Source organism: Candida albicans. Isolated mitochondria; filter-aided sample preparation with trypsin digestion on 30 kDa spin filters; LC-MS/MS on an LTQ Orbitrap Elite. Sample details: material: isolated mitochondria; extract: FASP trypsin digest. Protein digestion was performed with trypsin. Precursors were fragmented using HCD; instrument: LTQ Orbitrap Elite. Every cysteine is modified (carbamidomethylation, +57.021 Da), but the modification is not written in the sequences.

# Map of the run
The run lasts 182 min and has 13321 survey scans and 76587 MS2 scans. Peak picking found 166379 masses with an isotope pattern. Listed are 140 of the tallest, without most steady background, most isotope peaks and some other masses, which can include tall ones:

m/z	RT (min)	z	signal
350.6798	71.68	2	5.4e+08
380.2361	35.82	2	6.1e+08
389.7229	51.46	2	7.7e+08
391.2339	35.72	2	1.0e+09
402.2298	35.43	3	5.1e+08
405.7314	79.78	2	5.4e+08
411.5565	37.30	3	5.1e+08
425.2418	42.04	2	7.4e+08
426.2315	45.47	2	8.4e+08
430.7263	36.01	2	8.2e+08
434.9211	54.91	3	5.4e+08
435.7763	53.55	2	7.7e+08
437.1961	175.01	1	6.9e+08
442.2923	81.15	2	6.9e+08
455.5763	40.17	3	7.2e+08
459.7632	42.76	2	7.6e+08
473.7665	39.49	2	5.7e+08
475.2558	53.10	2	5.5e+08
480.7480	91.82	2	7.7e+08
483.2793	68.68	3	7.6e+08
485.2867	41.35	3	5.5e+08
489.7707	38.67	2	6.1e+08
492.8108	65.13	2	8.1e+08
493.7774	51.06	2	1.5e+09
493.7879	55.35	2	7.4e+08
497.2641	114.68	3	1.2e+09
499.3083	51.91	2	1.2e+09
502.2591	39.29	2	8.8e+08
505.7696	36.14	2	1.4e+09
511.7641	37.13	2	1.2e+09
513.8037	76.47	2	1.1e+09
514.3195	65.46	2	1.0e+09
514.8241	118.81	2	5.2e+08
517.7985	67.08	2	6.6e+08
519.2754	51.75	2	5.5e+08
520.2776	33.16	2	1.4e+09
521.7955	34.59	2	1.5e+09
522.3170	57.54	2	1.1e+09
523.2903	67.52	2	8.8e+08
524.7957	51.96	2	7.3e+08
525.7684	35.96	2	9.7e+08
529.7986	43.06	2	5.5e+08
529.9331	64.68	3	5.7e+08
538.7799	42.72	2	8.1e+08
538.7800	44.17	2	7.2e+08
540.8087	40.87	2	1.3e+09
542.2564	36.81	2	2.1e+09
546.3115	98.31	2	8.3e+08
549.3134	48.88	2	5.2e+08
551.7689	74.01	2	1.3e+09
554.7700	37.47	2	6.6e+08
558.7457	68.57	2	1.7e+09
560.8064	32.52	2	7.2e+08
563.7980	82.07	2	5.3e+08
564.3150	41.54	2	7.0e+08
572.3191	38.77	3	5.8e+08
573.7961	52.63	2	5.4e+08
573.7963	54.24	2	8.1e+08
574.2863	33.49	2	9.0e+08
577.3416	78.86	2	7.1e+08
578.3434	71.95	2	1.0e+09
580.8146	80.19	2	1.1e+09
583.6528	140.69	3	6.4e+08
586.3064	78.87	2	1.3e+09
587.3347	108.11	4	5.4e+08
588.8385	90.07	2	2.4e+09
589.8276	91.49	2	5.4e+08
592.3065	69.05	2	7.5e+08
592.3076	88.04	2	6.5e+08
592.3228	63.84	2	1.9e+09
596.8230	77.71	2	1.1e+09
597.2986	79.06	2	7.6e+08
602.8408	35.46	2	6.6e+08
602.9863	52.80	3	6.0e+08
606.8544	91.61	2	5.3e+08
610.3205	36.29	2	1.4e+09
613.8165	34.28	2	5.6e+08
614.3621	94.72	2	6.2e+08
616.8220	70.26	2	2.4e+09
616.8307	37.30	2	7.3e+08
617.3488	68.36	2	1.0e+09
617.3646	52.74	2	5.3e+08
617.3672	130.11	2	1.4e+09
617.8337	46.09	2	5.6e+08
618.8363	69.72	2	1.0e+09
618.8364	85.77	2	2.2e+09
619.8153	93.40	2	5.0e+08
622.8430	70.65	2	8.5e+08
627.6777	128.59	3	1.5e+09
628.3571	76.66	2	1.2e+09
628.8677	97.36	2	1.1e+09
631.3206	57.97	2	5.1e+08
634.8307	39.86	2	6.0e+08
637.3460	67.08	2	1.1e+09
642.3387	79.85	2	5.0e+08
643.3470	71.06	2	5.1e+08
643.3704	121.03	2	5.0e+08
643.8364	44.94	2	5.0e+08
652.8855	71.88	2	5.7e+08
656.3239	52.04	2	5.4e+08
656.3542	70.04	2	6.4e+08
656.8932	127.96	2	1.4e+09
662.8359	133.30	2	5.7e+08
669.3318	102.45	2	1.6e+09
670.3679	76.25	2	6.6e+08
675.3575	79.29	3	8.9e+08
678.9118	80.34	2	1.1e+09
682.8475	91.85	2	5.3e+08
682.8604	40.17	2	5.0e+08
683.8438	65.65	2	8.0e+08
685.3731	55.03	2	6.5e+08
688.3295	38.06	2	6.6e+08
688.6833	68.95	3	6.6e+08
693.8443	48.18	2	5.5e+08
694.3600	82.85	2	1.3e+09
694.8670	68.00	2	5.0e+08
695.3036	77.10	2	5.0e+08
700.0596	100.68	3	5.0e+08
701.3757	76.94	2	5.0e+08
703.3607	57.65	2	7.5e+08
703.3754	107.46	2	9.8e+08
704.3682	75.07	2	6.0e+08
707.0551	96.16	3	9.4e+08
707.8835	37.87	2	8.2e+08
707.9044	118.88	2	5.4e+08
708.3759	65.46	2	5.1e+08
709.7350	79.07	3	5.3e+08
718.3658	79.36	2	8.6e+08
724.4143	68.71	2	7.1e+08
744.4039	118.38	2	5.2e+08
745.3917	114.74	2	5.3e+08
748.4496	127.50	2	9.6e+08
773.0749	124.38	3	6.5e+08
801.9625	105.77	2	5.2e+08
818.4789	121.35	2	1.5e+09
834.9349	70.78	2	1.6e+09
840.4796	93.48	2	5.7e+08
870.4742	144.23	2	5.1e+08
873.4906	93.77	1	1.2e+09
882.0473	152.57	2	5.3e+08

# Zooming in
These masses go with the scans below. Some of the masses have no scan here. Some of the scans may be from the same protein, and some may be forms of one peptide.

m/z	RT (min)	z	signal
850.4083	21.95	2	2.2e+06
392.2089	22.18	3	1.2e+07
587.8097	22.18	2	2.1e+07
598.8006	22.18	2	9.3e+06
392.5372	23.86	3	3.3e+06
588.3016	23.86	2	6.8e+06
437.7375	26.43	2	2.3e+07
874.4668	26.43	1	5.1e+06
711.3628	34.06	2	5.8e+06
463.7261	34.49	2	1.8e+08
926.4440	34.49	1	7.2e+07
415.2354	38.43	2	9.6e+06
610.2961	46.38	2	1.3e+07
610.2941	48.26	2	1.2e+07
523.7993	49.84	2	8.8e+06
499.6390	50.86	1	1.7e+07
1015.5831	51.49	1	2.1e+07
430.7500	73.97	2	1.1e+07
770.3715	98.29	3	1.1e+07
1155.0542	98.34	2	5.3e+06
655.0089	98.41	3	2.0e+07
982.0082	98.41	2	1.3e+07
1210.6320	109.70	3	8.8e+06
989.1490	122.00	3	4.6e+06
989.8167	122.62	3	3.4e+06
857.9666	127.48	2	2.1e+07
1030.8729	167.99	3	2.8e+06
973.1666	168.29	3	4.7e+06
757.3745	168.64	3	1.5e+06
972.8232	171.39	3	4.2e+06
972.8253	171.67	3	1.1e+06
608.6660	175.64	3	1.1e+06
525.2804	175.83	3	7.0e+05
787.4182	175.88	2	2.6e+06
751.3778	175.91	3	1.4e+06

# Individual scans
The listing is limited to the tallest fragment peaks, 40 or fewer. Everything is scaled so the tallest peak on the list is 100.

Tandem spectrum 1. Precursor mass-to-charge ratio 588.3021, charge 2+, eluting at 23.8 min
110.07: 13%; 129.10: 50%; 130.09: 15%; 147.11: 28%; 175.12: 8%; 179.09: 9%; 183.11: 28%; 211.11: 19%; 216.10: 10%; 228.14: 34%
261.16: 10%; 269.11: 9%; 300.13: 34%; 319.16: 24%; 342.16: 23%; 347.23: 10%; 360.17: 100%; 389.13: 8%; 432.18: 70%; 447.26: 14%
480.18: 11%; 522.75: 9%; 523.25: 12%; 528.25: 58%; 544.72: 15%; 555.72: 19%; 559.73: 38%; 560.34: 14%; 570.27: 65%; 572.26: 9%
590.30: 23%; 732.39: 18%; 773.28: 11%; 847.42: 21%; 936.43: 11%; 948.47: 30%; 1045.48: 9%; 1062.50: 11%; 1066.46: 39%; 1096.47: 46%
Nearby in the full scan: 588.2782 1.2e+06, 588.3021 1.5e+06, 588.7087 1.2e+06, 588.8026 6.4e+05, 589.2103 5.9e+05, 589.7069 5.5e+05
Top hit: LNTN[Deamidated]GDIKGDK [0.99]
Peak identities:
* 129.10 = y1-18
* 228.14 = b2
* 948.47 = y9
* 147.11 = y1
* 319.16 = y3
* 847.42 = y8
* 211.11 = b2-17
* 732.39 = y7
* 130.09 = y1-17
* 447.26 = y4
* 560.34 = y5
* 523.25 = y10-17^2
* 1045.48 = y10-17
* 522.75 = y10-18^2
* 389.13 = TN[Deamidated]GD internal

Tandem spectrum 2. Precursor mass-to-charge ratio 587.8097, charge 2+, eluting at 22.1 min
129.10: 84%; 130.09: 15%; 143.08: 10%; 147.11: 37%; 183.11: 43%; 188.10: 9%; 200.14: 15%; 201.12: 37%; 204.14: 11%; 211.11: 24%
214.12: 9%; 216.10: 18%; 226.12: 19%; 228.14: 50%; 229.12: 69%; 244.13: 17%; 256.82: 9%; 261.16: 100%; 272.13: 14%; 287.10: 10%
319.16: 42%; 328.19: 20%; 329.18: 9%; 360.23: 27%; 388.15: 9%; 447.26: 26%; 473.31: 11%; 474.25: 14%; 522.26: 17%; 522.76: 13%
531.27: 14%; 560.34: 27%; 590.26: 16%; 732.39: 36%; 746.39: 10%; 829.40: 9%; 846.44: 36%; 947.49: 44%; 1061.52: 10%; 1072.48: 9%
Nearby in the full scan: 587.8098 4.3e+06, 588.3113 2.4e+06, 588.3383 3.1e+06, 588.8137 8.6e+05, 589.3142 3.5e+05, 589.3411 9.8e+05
Against scan 1, this peptide measures about 0.98 Da lighter. The peaks in common include that scan's b2, y1, y3, y4, y5 and y7. Shifted by that mass: that scan's y8 to 846.44, y9 to 947.49.
Top hit: LNTNGDIKGDK [0.99]
Peak identities:
* 129.10 = y1-18
* 229.12 = DI internal
* 228.14 = b2
* 947.49 = y9
* 319.16 = y3
* 147.11 = y1
* 201.12 = DI-28 internal
* 732.39 = y7
* 846.44 = y8
* 560.34 = y5
* 447.26 = y4
* 211.11 = b2-17
* 216.10 = NT internal
* 522.26 = y10-18^2
* 244.13 = y2-18
* 130.09 = y1-17
* 200.14 = a2
* 474.25 = y9^2
* 531.27 = y10^2
* 522.76 = y10-17^2
* 1061.52 = y10
* 287.10 = NGD internal
* 188.10 = NT-28 internal
* 388.15 = TNGD internal
* 829.40 = y8-17
* 329.18 = b3

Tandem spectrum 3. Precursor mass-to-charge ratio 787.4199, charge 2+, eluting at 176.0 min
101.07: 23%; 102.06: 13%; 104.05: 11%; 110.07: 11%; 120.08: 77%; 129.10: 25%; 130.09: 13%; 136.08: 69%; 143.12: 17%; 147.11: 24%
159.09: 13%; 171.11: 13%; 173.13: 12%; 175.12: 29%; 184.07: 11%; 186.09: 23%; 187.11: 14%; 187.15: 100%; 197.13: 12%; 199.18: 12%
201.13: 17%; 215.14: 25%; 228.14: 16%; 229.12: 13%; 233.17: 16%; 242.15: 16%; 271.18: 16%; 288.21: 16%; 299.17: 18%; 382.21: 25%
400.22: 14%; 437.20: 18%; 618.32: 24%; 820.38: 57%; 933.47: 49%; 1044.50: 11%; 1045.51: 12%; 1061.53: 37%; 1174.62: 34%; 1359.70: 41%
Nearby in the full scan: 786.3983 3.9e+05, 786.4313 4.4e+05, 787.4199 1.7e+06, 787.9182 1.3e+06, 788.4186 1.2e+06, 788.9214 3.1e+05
Top hit: TIGGALQISDNSELR [0.99]
Peak identities:
* 187.15 = a2
* 820.38 = y7
* 933.47 = y8
* 1359.70 = y13
* 1061.53 = y9
* 1174.62 = y10
* 175.12 = y1
* 382.21 = b5-18
* 215.14 = b2
* 618.32 = y5
* 101.07 = Imm-Q
* 186.09 = GGA internal
* 299.17 = IGGA internal
* 143.12 = IG-28 internal
* 201.13 = IS internal
* 271.18 = y2-17
* 242.15 = LQ internal
* 228.14 = IGG internal
* 288.21 = y2
* 400.22 = b5
* 102.06 = Imm-E
* 171.11 = IG internal
* 197.13 = b2-18
* 173.13 = IS-28 internal
* 1045.51 = y9-17 13C
* 1044.50 = y9-17

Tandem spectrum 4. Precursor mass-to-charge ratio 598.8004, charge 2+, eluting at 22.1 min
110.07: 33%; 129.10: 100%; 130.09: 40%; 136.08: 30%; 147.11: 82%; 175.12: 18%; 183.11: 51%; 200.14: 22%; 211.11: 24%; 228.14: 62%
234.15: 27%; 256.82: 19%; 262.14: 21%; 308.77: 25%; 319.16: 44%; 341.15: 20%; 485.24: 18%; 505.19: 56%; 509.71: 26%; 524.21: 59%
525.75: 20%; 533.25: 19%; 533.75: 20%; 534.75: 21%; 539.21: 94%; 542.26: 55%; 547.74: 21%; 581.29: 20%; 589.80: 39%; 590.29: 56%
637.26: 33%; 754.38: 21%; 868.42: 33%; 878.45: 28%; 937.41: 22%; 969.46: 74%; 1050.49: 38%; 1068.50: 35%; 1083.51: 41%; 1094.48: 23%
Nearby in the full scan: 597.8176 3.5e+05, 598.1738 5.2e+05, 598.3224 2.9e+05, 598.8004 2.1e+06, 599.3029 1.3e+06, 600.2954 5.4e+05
Compared with scan 2, the neutral mass is about 21.98 Da heavier. Recurring here: scan 2's b2, y1 and y3. Moved by the same mass, divided by the ion's charge: that scan's y7 to 754.38, y8 to 868.42, y9 to 969.46, y9^2 to 485.24, y10 to 1083.51.
Top hit: LNTNGDIKGDK with a sodium ion in place of a proton (+21.982 Da); the site is not settled [0.90]
Peak identities:
* 129.10 = y1-18
* 147.11 = y1
* 969.46 = y9
* 228.14 = b2
* 590.29 = prec-17^2
* 542.26 = y10^2
* 319.16 = y3
* 1083.51 = y10
* 130.09 = y1-17
* 589.80 = prec-18^2
* 1050.49 = b10
* 637.26 = b6
* 868.42 = y8
* 878.45 = b8
* 211.11 = b2-17
* 200.14 = a2
* 754.38 = y7
* 262.14 = y2
* 525.75 = b10^2
* 533.75 = y10-17^2
* 533.25 = y10-18^2
* 485.24 = y9^2

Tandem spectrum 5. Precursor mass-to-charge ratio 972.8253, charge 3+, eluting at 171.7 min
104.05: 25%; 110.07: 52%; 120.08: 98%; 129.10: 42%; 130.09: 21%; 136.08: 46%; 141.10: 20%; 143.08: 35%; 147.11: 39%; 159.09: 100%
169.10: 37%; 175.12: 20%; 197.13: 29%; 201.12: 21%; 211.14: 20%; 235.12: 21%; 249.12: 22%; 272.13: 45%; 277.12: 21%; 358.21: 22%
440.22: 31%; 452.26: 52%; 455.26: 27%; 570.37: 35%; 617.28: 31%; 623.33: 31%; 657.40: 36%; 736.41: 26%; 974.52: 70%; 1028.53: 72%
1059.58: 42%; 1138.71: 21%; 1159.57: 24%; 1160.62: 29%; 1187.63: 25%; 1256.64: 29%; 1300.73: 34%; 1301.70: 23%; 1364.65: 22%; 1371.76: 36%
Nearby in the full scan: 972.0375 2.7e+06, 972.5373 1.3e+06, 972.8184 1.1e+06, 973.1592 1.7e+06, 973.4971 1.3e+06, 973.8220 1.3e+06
Top hit: IPVTINN[Deamidated]GFAMPAWFDIYELGNPHAK [0.65]; alternatively IPVTIN[Deamidated]NGFAMPAWFDIYELGNPHAK [0.15]; alternatively IPVTINNGFAMPAWFDIYELGNPHAK with an M+1 precursor [0.05]; alternatively another sequence or form [0.15]
Peak identities (best match):
* 159.09 = Imm-W
* 120.08 = Imm-F
* 1028.53 = b10
* 110.07 = Imm-H
* 452.26 = y4
* 136.08 = Imm-Y
* 129.10 = y1-18
* 147.11 = y1
* 169.10 = PA internal
* 623.33 = y6
* 1256.64 = b12
* 197.13 = PV internal
* 736.41 = y7
* 104.05 = Imm-M
* 1159.57 = b11
* 130.09 = y1-17
* 201.12 = y2-17
* 235.12 = PH internal
* 211.14 = b2
* 141.10 = PA-28 internal

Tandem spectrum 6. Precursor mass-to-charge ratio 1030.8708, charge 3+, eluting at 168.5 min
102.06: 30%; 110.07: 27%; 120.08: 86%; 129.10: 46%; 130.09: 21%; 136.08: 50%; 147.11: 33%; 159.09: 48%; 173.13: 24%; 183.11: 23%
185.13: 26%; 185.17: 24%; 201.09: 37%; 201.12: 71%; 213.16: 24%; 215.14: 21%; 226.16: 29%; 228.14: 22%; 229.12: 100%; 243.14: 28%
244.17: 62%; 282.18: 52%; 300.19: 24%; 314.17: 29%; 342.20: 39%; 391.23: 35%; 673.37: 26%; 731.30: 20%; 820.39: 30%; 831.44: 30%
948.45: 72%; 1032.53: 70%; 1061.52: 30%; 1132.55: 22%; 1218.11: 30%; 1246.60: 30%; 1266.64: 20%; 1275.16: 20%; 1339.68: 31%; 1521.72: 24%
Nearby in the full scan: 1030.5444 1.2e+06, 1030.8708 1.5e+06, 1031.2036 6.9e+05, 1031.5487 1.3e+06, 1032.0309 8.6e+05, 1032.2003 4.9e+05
Top hit: VELAELTSIGN[Deamidated]SLTINKNDDLTELDFPK [0.30]; alternatively VELAELTSIGNSLTINKN[Deamidated]DDLTELDFPK [0.20]; alternatively VELAELTSIGNSLTIN[Deamidated]KNDDLTELDFPK [0.20]; alternatively VELAELTSIGNSLTINKNDDLTELDFPK with an M+1 precursor [0.10]; alternatively another sequence or form [0.20]
Peak identities (best match):
* 229.12 = b2
* 120.08 = Imm-F
* 201.12 = a2
* 244.17 = y2
* 129.10 = y1-18
* 342.20 = b3
* 391.23 = y3
* 147.11 = y1
* 1339.68 = y24^2
* 831.44 = y14^2
* 102.06 = Imm-E
* 226.16 = y2-18
* 314.17 = ELA internal
* 130.09 = y1-17
* 1266.64 = y23-17^2
* 1275.16 = y23^2

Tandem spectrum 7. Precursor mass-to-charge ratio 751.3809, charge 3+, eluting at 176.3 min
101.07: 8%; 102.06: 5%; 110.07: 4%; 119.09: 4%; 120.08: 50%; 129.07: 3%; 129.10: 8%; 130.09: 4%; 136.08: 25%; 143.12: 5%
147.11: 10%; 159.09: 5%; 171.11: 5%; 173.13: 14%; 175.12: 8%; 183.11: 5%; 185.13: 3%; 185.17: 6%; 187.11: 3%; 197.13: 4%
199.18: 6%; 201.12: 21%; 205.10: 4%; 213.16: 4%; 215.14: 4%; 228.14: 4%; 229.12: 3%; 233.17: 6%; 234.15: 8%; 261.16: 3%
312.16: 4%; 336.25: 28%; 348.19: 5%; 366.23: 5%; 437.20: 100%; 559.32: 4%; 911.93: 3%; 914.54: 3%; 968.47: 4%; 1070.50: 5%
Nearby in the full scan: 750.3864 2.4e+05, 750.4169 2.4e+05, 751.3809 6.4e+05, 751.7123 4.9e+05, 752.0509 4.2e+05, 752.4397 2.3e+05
Top hit: no peptide assigned

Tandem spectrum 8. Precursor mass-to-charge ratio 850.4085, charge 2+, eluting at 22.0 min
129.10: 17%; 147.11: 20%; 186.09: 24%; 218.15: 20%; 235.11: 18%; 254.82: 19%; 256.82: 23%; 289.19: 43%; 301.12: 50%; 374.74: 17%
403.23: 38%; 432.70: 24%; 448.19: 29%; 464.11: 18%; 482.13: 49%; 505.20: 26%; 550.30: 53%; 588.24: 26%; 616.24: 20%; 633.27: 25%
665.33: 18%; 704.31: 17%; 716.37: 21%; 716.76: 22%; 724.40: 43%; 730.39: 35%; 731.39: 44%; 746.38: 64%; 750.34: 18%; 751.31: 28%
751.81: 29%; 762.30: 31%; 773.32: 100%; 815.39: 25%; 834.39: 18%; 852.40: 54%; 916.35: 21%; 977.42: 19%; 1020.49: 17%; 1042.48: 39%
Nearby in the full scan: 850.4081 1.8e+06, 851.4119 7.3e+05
Top hit: unassigned

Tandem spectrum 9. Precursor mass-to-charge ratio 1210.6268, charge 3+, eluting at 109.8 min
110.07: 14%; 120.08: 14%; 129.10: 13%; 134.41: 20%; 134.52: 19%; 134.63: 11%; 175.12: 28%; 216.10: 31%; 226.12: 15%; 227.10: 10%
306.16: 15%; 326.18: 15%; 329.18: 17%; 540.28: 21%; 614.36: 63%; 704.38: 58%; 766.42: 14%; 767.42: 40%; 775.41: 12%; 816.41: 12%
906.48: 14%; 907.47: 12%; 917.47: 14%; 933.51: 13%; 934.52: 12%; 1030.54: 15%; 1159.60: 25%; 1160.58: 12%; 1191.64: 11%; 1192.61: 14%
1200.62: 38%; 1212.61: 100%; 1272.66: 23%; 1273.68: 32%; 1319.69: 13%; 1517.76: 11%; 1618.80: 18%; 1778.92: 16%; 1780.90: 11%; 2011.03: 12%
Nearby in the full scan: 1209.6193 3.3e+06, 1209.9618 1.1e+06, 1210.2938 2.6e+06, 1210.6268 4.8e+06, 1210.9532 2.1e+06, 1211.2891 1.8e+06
Top hit: SQLANETKPFNSSITPTPQSNIIEITSDPEIQK with an M+2 precursor [0.85]; alternatively another sequence or form [0.15]
Peak identities:
* 1212.61 = b11-18
* 614.36 = y5
* 216.10 = b2
* 1159.60 = y10
* 1272.66 = y11
* 540.28 = PQSNI internal
* 1618.80 = b15
* 329.18 = b3
* 226.12 = PQ internal
* 1030.54 = y9
* 917.47 = y8
* 120.08 = Imm-F
* 906.48 = y16^2
* 129.10 = y1-18
* 816.41 = y7
* 1517.76 = b14
* 227.10 = PE internal

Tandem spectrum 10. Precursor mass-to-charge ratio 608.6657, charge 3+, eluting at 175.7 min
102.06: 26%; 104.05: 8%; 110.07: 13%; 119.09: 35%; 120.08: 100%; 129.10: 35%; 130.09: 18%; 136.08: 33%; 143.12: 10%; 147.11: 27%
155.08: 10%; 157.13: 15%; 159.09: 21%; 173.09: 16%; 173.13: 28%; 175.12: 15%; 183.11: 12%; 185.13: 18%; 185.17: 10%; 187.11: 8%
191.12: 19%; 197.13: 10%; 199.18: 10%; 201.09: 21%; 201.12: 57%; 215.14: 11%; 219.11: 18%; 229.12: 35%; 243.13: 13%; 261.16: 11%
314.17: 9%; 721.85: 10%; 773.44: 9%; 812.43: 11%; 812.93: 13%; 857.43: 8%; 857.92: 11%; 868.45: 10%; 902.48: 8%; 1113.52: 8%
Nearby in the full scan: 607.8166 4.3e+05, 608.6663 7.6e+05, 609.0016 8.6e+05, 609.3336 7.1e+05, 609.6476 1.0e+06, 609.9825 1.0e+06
Top hit: VELAELTSIGNSLTINK plus a sodium ion in place of a proton (+21.982 Da), site not determined [0.35]; alternatively another sequence or form [0.65]
Peak identities:
* 201.12 = a2
* 129.10 = y1-18
* 229.12 = b2
* 147.11 = y1
* 102.06 = Imm-E
* 130.09 = y1-17
* 261.16 = y2

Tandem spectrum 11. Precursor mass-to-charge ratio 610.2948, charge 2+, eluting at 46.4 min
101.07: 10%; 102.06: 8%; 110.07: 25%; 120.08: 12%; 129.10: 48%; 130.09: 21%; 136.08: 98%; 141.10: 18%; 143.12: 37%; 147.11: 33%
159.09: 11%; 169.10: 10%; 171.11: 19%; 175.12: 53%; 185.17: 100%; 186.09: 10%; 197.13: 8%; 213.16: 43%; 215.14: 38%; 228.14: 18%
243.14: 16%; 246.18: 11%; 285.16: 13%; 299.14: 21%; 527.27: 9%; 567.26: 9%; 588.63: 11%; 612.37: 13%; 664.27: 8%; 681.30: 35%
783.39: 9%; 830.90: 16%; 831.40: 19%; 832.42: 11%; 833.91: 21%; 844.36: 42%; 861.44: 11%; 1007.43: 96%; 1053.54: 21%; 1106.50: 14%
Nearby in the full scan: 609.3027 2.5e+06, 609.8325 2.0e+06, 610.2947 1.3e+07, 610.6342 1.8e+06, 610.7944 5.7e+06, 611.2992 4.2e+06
Top hit: IVYYNNYDR [0.99]
Peak identities:
* 185.17 = a2
* 136.08 = Imm-Y
* 1007.43 = y7
* 175.12 = y1
* 213.16 = b2
* 844.36 = y6
* 681.30 = y5
* 1106.50 = y8
* 567.26 = y4
* 664.27 = y5-17

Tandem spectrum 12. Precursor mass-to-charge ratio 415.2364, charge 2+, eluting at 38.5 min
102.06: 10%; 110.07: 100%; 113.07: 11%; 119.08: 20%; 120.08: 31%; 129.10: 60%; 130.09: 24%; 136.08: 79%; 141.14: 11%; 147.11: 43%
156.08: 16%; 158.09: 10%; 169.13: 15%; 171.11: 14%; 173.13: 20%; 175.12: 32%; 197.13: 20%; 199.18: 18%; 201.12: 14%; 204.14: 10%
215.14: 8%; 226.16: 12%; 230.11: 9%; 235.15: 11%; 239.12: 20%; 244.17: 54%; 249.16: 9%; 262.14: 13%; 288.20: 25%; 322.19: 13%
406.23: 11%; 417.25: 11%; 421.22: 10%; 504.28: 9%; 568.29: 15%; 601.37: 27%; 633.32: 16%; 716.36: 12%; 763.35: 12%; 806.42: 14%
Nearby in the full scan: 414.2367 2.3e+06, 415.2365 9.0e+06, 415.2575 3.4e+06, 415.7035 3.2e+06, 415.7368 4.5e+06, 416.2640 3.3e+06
Top hit: HTLSFPK [0.90]
Peak identities:
* 110.07 = Imm-H
* 129.10 = y1-18
* 244.17 = y2
* 147.11 = y1
* 120.08 = Imm-F
* 130.09 = y1-17
* 239.12 = b2
* 568.29 = b5-18
* 226.16 = y2-18
* 406.23 = prec-18^2
* 421.22 = b4-18

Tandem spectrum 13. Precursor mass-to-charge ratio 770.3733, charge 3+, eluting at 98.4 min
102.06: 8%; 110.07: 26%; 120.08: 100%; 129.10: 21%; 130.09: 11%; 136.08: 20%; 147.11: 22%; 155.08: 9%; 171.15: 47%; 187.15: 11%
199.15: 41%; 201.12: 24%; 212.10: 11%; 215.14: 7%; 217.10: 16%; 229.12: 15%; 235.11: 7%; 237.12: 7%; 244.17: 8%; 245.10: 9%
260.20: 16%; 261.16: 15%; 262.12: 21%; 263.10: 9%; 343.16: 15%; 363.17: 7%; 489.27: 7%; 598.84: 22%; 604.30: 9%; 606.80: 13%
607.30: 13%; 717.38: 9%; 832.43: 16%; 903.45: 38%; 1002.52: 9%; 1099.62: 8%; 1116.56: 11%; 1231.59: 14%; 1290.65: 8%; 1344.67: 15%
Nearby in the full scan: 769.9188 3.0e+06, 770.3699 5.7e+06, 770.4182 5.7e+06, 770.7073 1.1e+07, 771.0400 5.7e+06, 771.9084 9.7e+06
Top hit: FNTYEGVAHSASEEELADVIK [0.90]
Peak identities:
* 120.08 = Imm-F
* 110.07 = Imm-H
* 147.11 = y1
* 129.10 = y1-18
* 262.12 = b2
* 136.08 = Imm-Y
* 260.20 = y2
* 130.09 = y1-17
* 245.10 = b2-17
* 1290.65 = y12
* 102.06 = Imm-E
* 363.17 = b3

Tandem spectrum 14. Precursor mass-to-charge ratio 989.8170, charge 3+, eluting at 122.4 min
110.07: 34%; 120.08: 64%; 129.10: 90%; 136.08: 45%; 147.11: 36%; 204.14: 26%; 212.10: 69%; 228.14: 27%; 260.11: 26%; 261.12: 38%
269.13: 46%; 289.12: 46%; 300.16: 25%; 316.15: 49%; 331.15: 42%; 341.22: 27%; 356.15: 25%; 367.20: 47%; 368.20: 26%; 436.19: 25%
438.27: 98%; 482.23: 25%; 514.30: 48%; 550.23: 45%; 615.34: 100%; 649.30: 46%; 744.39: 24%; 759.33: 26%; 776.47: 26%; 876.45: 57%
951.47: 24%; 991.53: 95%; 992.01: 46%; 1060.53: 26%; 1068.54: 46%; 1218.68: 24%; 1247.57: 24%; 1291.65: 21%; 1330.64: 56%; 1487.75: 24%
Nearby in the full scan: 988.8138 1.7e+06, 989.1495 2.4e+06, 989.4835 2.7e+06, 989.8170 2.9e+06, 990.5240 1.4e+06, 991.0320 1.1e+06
Top hit: NPGVNFDTPIFQGHGTVDPVINYDYGK with an M+3 precursor [0.85]; alternatively another sequence or form [0.15]
Peak identities:
* 129.10 = y1-18
* 212.10 = b2
* 120.08 = Imm-F
* 1330.64 = b12
* 316.15 = TVD internal
* 367.20 = y3
* 269.13 = b3
* 1068.54 = y9
* 136.08 = Imm-Y
* 147.11 = y1
* 110.07 = Imm-H
* 1060.53 = y19^2
* 759.33 = y6
* 368.20 = b4
* 204.14 = y2
* 482.23 = b5

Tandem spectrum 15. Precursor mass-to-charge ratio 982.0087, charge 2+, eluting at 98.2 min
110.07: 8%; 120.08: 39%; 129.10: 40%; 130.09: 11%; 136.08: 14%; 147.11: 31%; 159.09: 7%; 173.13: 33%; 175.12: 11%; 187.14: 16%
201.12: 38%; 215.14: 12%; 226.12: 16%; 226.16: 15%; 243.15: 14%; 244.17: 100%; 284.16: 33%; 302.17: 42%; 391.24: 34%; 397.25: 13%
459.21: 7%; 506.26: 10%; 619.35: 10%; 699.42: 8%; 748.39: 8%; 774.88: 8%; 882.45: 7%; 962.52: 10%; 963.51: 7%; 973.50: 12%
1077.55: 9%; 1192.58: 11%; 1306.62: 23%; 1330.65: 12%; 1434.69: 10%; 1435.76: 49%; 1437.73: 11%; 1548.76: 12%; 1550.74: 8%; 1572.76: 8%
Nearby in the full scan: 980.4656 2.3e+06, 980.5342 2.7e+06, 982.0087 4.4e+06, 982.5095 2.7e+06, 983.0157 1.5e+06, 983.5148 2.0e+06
Top hit: SLTINKNDDLTELDFPK [0.99]
Peak identities:
* 244.17 = y2
* 302.17 = b3
* 129.10 = y1-18
* 120.08 = Imm-F
* 201.12 = b2
* 391.24 = y3
* 284.16 = b3-18
* 173.13 = a2
* 147.11 = y1
* 1306.62 = y11
* 187.14 = LT-28 internal
* 226.16 = y2-18
* 243.15 = NK internal
* 397.25 = b4-18
* 1548.76 = y13
* 215.14 = LT internal
* 973.50 = prec-17^2
* 130.09 = y1-17
* 1192.58 = y10
* 506.26 = y4
* 962.52 = y8
* 619.35 = y5
* 1077.55 = y9
* 1572.76 = b14
* 774.88 = y13^2
* 748.39 = y6
* 459.21 = DLTE internal

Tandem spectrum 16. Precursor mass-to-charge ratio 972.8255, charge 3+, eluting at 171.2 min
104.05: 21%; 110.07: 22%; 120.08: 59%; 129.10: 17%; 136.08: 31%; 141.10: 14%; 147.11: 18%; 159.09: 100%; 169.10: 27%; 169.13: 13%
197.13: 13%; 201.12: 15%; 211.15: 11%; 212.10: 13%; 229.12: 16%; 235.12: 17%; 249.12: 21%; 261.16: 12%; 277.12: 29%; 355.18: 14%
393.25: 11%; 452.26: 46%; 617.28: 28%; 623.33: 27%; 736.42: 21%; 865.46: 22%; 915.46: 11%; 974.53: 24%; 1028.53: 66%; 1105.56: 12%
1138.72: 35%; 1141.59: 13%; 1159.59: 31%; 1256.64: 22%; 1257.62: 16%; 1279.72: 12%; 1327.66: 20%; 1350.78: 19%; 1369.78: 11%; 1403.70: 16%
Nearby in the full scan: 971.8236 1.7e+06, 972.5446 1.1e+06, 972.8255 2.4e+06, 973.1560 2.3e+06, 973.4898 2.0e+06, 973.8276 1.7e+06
Top hit: IPVTINN[Deamidated]GFAMPAWFDIYELGNPHAK [0.65]; alternatively IPVTIN[Deamidated]NGFAMPAWFDIYELGNPHAK [0.15]; alternatively another sequence or form [0.20]
Peak identities (best match):
* 159.09 = Imm-W
* 1028.53 = b10
* 120.08 = Imm-F
* 452.26 = y4
* 136.08 = Imm-Y
* 1159.59 = b11
* 617.28 = PAWFD internal
* 169.10 = PA internal
* 623.33 = y6
* 110.07 = Imm-H
* 865.46 = y8
* 1256.64 = b12
* 104.05 = Imm-M
* 736.42 = y7
* 1327.66 = b13
* 147.11 = y1
* 235.12 = PH internal
* 129.10 = y1-18
* 1403.70 = y12
* 229.12 = DI internal
* 201.12 = y2-17
* 141.10 = PA-28 internal
* 355.18 = PAW internal
* 197.13 = PV internal
* 212.10 = NP internal
* 169.13 = PV-28 internal
* 1141.59 = y10
* 393.25 = b4-18
* 211.15 = b2

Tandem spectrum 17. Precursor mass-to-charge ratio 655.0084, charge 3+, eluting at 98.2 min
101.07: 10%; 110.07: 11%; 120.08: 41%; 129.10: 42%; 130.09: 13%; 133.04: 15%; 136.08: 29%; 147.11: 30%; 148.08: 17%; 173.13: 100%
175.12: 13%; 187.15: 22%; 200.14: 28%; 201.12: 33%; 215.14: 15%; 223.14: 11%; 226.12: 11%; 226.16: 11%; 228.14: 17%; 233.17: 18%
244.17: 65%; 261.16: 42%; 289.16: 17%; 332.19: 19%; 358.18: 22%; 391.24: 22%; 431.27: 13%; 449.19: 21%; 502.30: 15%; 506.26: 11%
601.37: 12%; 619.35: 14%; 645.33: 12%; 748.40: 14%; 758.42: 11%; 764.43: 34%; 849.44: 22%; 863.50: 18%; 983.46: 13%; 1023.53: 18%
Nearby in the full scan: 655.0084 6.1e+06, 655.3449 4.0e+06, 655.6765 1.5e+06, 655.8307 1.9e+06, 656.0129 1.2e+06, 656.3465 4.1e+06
The same neutral mass as scan 15, in a different charge state and at about the same time. Recurring here: that scan's b2, y1, y2, y3, y4, y5 and y6.
Top hit: SLTINKNDDLTELDFPK [0.99]
Peak identities:
* 173.13 = a2
* 244.17 = y2
* 129.10 = y1-18
* 120.08 = Imm-F
* 201.12 = b2
* 147.11 = y1
* 200.14 = IN-28 internal
* 849.44 = y7
* 358.18 = KND internal
* 391.24 = y3
* 187.15 = LT-28 internal
* 228.14 = IN internal
* 215.14 = LT internal
* 748.40 = y6
* 619.35 = y5
* 130.09 = y1-17
* 226.16 = y2-18
* 506.26 = y4

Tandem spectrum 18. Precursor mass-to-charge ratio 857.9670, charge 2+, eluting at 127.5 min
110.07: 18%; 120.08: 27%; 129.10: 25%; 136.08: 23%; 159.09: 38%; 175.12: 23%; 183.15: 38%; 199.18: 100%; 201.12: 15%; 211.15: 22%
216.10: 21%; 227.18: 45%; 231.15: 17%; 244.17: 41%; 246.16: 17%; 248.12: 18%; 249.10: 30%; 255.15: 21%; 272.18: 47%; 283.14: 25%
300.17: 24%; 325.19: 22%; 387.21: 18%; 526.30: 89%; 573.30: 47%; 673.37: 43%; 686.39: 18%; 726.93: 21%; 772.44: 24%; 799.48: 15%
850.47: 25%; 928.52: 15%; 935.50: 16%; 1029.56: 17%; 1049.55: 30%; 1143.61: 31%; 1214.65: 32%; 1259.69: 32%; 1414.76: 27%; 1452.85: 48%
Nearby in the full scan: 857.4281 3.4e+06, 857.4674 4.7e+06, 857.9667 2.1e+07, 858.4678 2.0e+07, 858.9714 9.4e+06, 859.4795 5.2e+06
Top hit: LINDPINYVFPNAPK [0.99]
Peak identities:
* 199.18 = a2
* 526.30 = y5
* 573.30 = y10-17^2
* 227.18 = b2
* 673.37 = y6
* 244.17 = y2
* 183.15 = PI-28 internal
* 1259.69 = y11
* 1049.55 = y9
* 120.08 = Imm-F
* 129.10 = y1-18
* 283.14 = PNA internal
* 772.44 = y7
* 136.08 = Imm-Y
* 325.19 = PIN internal
* 211.15 = PI internal
* 935.50 = y8
Another precursor seems to contribute: WLSLANTELLPTEAR (2+, m/z 857.46): y1 175.12, y2 246.16, b2 300.17, b3 387.21, y6 686.39, y7 799.48, y8 928.52, y9 1029.56, y10 1143.61, y11 1214.65, y13 1414.76

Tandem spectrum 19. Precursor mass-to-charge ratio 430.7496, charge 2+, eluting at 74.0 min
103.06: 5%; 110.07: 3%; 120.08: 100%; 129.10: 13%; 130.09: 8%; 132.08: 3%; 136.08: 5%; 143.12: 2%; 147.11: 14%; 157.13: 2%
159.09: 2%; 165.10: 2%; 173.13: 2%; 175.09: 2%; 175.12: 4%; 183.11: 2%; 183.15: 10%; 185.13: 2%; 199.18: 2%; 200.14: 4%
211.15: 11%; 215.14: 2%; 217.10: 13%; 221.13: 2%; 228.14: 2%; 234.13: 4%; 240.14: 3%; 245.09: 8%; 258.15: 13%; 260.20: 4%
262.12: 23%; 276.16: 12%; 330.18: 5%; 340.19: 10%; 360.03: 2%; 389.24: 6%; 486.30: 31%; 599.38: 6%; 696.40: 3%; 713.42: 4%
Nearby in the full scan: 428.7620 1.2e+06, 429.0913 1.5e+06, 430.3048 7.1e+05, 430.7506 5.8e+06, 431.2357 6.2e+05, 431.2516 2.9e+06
Top hit: FNIPLEK [0.99]
Peak identities:
* 120.08 = Imm-F
* 486.30 = y4
* 262.12 = b2
* 147.11 = y1
* 258.15 = y2-18
* 129.10 = y1-18
* 276.16 = y2
* 211.15 = IP internal
* 340.19 = PLE internal
* 183.15 = IP-28 internal
* 130.09 = y1-17
* 245.09 = b2-17
* 599.38 = y5
* 389.24 = y3
* 234.13 = a2
* 713.42 = y6
* 200.14 = NI-28 internal
* 696.40 = y6-17
* 228.14 = NI internal

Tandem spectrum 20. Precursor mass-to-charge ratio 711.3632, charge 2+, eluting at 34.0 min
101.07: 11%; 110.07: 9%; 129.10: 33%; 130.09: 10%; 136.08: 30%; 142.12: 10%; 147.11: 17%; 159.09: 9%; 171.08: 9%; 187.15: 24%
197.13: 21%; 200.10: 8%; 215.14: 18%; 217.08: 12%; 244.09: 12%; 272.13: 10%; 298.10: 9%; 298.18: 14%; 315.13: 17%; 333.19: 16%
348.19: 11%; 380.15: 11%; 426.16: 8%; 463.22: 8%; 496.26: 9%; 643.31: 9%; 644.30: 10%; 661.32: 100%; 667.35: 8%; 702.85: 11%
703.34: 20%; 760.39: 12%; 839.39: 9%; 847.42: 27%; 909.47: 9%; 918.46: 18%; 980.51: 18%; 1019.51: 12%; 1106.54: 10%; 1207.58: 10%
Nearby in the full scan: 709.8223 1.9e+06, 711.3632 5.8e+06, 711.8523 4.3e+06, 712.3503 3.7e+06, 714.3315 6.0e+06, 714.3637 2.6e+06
Top hit: ITTSTASVPTDSNK [0.99]
Peak identities:
* 661.32 = y6
* 129.10 = y1-18
* 847.42 = y8
* 187.15 = a2
* 197.13 = b2-18
* 918.46 = y9
* 215.14 = b2
* 147.11 = y1
* 298.18 = b3-18
* 760.39 = y7
* 217.08 = TD internal
* 1019.51 = y10
* 348.19 = y3
* 702.85 = prec-17^2
* 1106.54 = y11
* 644.30 = y6-17
* 1207.58 = y12
* 130.09 = y1-17
* 643.31 = y6-18
* 463.22 = y4
Another precursor seems to contribute: QDAQAEIDNYKK (2+, m/z 711.85): b2 244.09, b3 315.13, y5 667.35, y7 909.47, y8 980.51

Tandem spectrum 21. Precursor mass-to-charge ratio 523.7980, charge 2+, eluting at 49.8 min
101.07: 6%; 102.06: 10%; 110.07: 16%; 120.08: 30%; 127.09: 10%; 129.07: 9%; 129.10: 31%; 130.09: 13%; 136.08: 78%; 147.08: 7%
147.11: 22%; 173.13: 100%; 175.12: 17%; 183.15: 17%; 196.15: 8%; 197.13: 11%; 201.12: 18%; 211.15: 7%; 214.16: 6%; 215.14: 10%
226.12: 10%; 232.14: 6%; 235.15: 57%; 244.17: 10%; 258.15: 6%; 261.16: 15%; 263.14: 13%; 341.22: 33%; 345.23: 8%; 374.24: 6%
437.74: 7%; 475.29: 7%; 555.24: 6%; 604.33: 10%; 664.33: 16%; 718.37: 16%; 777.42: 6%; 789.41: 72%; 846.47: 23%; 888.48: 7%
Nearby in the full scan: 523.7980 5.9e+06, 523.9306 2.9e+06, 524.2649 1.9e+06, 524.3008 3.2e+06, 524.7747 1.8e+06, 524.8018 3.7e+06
Top hit: SIGNSLTINK [0.99]
Peak identities:
* 173.13 = a2
* 129.10 = y1-18
* 846.47 = y8
* 147.11 = y1
* 201.12 = b2
* 261.16 = y2
* 130.09 = y1-17
* 475.29 = y4
* 374.24 = y3
* 258.15 = b3

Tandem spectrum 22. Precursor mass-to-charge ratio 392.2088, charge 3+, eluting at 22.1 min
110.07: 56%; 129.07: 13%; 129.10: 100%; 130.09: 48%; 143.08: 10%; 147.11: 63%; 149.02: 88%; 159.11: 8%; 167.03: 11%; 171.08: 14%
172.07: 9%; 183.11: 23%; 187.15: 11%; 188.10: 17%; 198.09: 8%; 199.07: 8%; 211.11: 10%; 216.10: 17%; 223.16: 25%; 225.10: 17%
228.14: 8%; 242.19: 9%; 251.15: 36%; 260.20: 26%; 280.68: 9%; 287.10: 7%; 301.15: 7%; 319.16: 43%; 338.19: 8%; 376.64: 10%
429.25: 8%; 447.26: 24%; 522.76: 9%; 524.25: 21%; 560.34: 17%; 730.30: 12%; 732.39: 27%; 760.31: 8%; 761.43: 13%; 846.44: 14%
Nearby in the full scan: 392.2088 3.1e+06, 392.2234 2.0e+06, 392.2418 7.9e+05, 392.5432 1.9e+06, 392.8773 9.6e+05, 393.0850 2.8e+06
The same neutral mass as scan 2, in a different charge state and at about the same time. The peaks in common include that scan's b2, y1, y3, y4, y5, y7 and y8.
Top hit: LNTNGDIKGDK [0.99]
Peak identities:
* 129.10 = y1-18
* 147.11 = y1
* 130.09 = y1-17
* 319.16 = y3
* 732.39 = y7
* 447.26 = y4
* 560.34 = y5
* 846.44 = y8
* 211.11 = b2-17
* 280.68 = y5^2
* 522.76 = y10-17^2
* 338.19 = y6^2
* 228.14 = b2
* 429.25 = y4-18
* 287.10 = NGD internal
* 301.15 = y3-18

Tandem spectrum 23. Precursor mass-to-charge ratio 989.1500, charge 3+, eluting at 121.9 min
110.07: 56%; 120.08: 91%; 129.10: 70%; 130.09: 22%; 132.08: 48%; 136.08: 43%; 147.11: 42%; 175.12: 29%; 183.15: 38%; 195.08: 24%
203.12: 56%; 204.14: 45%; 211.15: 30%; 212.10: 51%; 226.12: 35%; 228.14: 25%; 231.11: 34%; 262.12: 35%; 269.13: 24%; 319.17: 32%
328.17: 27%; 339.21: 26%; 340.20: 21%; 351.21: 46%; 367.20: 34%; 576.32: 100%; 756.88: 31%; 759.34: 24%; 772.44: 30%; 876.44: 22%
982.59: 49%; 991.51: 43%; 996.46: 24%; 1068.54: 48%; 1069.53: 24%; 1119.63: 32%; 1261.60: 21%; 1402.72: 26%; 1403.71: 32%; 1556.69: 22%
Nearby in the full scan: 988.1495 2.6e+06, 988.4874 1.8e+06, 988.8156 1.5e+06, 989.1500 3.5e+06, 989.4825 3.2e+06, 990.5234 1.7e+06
Top hit: NPGVNFDTPIFQGHGTVDPVINYDYGK with an M+1 precursor [0.85]; alternatively another sequence or form [0.15]
Peak identities:
* 120.08 = Imm-F
* 129.10 = y1-18
* 110.07 = Imm-H
* 212.10 = b2
* 1068.54 = y9
* 204.14 = y2
* 136.08 = Imm-Y
* 147.11 = y1
* 367.20 = y3
* 269.13 = b3
* 759.34 = y6
* 195.08 = b2-17
* 130.09 = y1-17

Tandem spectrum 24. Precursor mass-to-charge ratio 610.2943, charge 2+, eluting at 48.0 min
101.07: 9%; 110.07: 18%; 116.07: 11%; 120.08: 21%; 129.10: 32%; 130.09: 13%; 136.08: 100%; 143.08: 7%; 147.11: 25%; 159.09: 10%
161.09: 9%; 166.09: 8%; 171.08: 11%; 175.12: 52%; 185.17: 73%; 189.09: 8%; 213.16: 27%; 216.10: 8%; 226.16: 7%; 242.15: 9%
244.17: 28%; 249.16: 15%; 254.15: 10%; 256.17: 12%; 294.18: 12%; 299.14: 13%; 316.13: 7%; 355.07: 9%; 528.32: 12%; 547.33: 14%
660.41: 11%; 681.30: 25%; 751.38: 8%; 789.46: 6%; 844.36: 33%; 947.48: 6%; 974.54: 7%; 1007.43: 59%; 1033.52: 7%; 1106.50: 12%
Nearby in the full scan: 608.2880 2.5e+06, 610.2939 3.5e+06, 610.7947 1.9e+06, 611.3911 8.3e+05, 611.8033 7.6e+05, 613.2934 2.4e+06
Same precursor as scan 11, but 2 min later. The peaks in common include scan 11's b2, y1, y5, y6, y7 and y8.
Top hit: IVYYNNYDR [0.99]
Peak identities:
* 136.08 = Imm-Y
* 185.17 = a2
* 1007.43 = y7
* 175.12 = y1
* 844.36 = y6
* 213.16 = b2
* 681.30 = y5
* 1106.50 = y8

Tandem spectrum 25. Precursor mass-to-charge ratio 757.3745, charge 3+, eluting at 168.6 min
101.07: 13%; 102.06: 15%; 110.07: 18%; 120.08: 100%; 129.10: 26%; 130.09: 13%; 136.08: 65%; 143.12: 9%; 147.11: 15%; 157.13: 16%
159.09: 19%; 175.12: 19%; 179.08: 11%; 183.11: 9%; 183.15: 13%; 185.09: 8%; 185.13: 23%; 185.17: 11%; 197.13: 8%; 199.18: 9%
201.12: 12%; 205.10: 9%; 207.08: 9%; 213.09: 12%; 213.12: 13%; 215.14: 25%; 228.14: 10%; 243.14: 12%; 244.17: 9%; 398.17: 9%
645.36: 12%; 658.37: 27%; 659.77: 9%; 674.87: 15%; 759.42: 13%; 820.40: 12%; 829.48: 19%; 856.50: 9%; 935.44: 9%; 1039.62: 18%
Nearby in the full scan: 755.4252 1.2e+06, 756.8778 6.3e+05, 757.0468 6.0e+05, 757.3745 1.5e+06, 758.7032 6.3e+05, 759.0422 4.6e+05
Top hit: QTQFRNGNTLMGNNENRFK with an M+1 precursor [0.15]; alternatively ALFSIVGSEMDWLDDKLSSR with an M+1 precursor [0.15]; alternatively another sequence or form [0.70]
Peak identities (best match):
* 120.08 = Imm-F
* 129.10 = y1-18
* 147.11 = y1
* 102.06 = Imm-E
* 130.09 = y1-17
* 101.07 = a1
* 213.09 = b2-17

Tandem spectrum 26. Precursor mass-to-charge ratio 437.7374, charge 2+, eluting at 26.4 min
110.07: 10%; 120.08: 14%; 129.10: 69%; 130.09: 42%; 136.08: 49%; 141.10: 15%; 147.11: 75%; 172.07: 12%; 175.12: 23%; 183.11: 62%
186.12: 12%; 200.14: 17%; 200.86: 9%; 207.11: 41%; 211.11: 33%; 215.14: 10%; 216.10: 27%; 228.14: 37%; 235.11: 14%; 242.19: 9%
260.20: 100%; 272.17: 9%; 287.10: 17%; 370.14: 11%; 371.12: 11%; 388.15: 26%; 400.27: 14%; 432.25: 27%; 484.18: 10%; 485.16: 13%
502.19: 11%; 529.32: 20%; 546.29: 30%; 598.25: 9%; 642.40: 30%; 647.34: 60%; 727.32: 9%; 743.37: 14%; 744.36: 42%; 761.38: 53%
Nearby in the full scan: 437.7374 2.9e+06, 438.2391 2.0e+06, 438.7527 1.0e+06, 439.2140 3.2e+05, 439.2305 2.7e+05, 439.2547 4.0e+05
Against scan 22, this peptide measures about 300.14 Da lighter. The peaks in common include that scan's b2 and y1. Moved by the same mass: that scan's y5 to 260.20 (y2 here), y7 to 432.25 (y4 here), y8 to 546.29 (y5 here).
Top hit: LNTNGDIK [0.99]
Peak identities:
* 260.20 = y2
* 147.11 = y1
* 129.10 = y1-18
* 647.34 = y6
* 761.38 = y7
* 130.09 = y1-17
* 744.36 = y7-17
* 228.14 = b2
* 211.11 = b2-17
* 546.29 = y5
* 216.10 = NT internal
* 432.25 = y4
* 388.15 = TNGD internal
* 200.14 = a2
* 287.10 = NGD internal
* 743.37 = y7-18
* 172.07 = NG internal
* 242.19 = y2-18
* 598.25 = b6-17

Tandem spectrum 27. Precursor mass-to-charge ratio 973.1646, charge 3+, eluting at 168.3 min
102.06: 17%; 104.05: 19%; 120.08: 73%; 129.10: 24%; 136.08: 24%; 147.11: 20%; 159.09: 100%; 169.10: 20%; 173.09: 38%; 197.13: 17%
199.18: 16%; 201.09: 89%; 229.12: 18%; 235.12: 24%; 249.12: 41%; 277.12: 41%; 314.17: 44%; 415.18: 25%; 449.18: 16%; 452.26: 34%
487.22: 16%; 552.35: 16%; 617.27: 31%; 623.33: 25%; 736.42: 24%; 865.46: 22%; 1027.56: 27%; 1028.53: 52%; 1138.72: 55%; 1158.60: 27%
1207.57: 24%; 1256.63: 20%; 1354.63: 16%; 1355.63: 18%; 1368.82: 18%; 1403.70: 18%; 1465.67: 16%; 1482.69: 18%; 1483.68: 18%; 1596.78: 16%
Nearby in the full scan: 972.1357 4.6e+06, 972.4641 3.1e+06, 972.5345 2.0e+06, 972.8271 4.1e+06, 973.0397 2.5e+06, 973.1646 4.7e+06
Top hit: IPVTINNGFAMPAWFDIYELGNPHAK with an M+2 precursor [0.90]
Peak identities:
* 159.09 = Imm-W
* 120.08 = Imm-F
* 1028.53 = y9
* 452.26 = y4
* 617.27 = PAWFD internal
* 1158.60 = b11
* 1027.56 = b10
* 623.33 = y6
* 736.42 = y7
* 235.12 = PH internal
* 136.08 = Imm-Y
* 129.10 = y1-18
* 865.46 = y8
* 169.10 = PA internal
* 1256.63 = y11
* 147.11 = y1
* 104.05 = Imm-M
* 1403.70 = y12
* 229.12 = DI internal
* 102.06 = Imm-E
* 197.13 = PV internal
* 449.18 = WFD internal

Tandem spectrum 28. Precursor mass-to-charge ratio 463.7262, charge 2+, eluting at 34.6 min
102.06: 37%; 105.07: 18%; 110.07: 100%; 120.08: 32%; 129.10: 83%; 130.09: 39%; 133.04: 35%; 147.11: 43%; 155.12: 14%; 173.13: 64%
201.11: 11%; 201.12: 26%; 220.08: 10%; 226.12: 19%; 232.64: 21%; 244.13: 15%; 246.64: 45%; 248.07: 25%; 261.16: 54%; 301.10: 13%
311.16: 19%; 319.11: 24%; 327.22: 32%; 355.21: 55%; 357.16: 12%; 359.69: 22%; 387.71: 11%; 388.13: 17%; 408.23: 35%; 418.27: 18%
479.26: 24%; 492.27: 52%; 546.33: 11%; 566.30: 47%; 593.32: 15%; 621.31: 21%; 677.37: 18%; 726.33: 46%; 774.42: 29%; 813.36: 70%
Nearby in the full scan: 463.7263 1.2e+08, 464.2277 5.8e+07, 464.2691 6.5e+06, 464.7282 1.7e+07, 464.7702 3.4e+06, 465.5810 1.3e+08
Top hit: LSCSAFNK [0.99]
Peak identities:
* 129.10 = y1-18
* 813.36 = y7
* 173.13 = a2
* 261.16 = y2
* 566.30 = y5
* 726.33 = y6
* 147.11 = y1
* 130.09 = y1-17
* 133.04 = Imm-C(cam)
* 408.23 = y3
* 120.08 = Imm-F
* 201.12 = b2
* 319.11 = CSA internal
* 479.26 = y4
* 244.13 = y2-17
* 301.10 = CSA-18 internal

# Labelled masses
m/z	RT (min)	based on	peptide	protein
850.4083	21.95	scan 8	unknown	-
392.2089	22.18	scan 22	LNTNGDIKGDK	ECM33
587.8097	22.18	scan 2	LNTNGDIKGDK	ECM33
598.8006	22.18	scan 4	LNTNGDIKGDK plus a sodium ion in place of a proton (+21.982 Da), site not determined	ECM33
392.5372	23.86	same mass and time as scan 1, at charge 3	LNTN[Deamidated]GDIKGDK	ECM33
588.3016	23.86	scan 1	LNTN[Deamidated]GDIKGDK	ECM33
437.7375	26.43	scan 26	LNTNGDIK	ECM33
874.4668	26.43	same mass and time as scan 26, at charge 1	LNTNGDIK	ECM33
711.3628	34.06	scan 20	ITTSTASVPTDSNK	ISA1
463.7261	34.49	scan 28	LSCSAFNK	ECM33
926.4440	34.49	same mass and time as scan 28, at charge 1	LSCSAFNK	ECM33
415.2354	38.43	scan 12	HTLSFPK	ISA1
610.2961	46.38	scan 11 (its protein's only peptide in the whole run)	IVYYNNYDR	Uncharacterized protein (Q5AH63) (rests on one peptide)
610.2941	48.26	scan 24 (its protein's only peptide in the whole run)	IVYYNNYDR	Uncharacterized protein (Q5AH63) (rests on one peptide)
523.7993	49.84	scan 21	SIGNSLTINK	ECM33
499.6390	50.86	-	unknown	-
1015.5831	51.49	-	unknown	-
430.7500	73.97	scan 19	FNIPLEK	CAALFM_C502400WA
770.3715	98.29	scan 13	FNTYEGVAHSASEEELADVIK	CAALFM_C502400WA
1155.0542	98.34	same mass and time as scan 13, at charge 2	FNTYEGVAHSASEEELADVIK	CAALFM_C502400WA
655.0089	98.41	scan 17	SLTINKNDDLTELDFPK	ECM33
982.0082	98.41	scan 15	SLTINKNDDLTELDFPK	ECM33
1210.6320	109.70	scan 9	SQLANETKPFNSSITPTPQSNIIEITSDPEIQK with an M+2 precursor	ISA1
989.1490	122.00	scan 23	NPGVNFDTPIFQGHGTVDPVINYDYGK with an M+1 precursor	CAALFM_C502400WA
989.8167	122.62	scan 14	NPGVNFDTPIFQGHGTVDPVINYDYGK with an M+3 precursor	CAALFM_C502400WA
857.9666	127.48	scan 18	LINDPINYVFPNAPK	CAALFM_C502400WA
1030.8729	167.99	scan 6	VELAELTSIGN[Deamidated]SLTINKNDDLTELDFPK (only a guess)	ECM33, if the peptide is right
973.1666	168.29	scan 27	IPVTINNGFAMPAWFDIYELGNPHAK with an M+2 precursor	CAALFM_C502400WA
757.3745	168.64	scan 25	QTQFRNGNTLMGNNENRFK with an M+1 precursor (only a guess)	-
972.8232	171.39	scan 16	IPVTINN[Deamidated]GFAMPAWFDIYELGNPHAK (uncertain)	CAALFM_C502400WA, if the peptide is right
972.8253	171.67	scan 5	IPVTINN[Deamidated]GFAMPAWFDIYELGNPHAK (modification uncertain)	CAALFM_C502400WA
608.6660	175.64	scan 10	VELAELTSIGNSLTINK with a sodium ion in place of a proton (+21.982 Da) (unlocalised) (only a guess)	ECM33, if the peptide is right
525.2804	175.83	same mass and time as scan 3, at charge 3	TIGGALQISDNSELR	ECM33
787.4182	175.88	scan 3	TIGGALQISDNSELR	ECM33
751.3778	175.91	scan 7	unknown	-

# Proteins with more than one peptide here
- Scans 1, 2, 3, 4, 15, 17, 21, 22, 26 and 28: 6 peptides of Ecm33p (ECM33, A0A1D8PCY4). These scans cover residues 253-273, 276-290 and 334-352 of its 423 residues. Scans 6 and 10 may belong here too.
- Scans 5, 13, 14, 18, 19, 23 and 27: 5 peptides of Acyl-protein thioesterase 1 (CAALFM_C502400WA, Q5AGD1). These scans cover residues 44-84, 108-114, 161-187 and 203-223 of its 231 residues. Scan 16 may belong here too.
- Scans 9, 12 and 20: 3 peptides of Iron-sulfur assembly protein 1 (ISA1, Q5AC29). These scans cover residues 62-68, 92-124 and 129-142 of its 269 residues.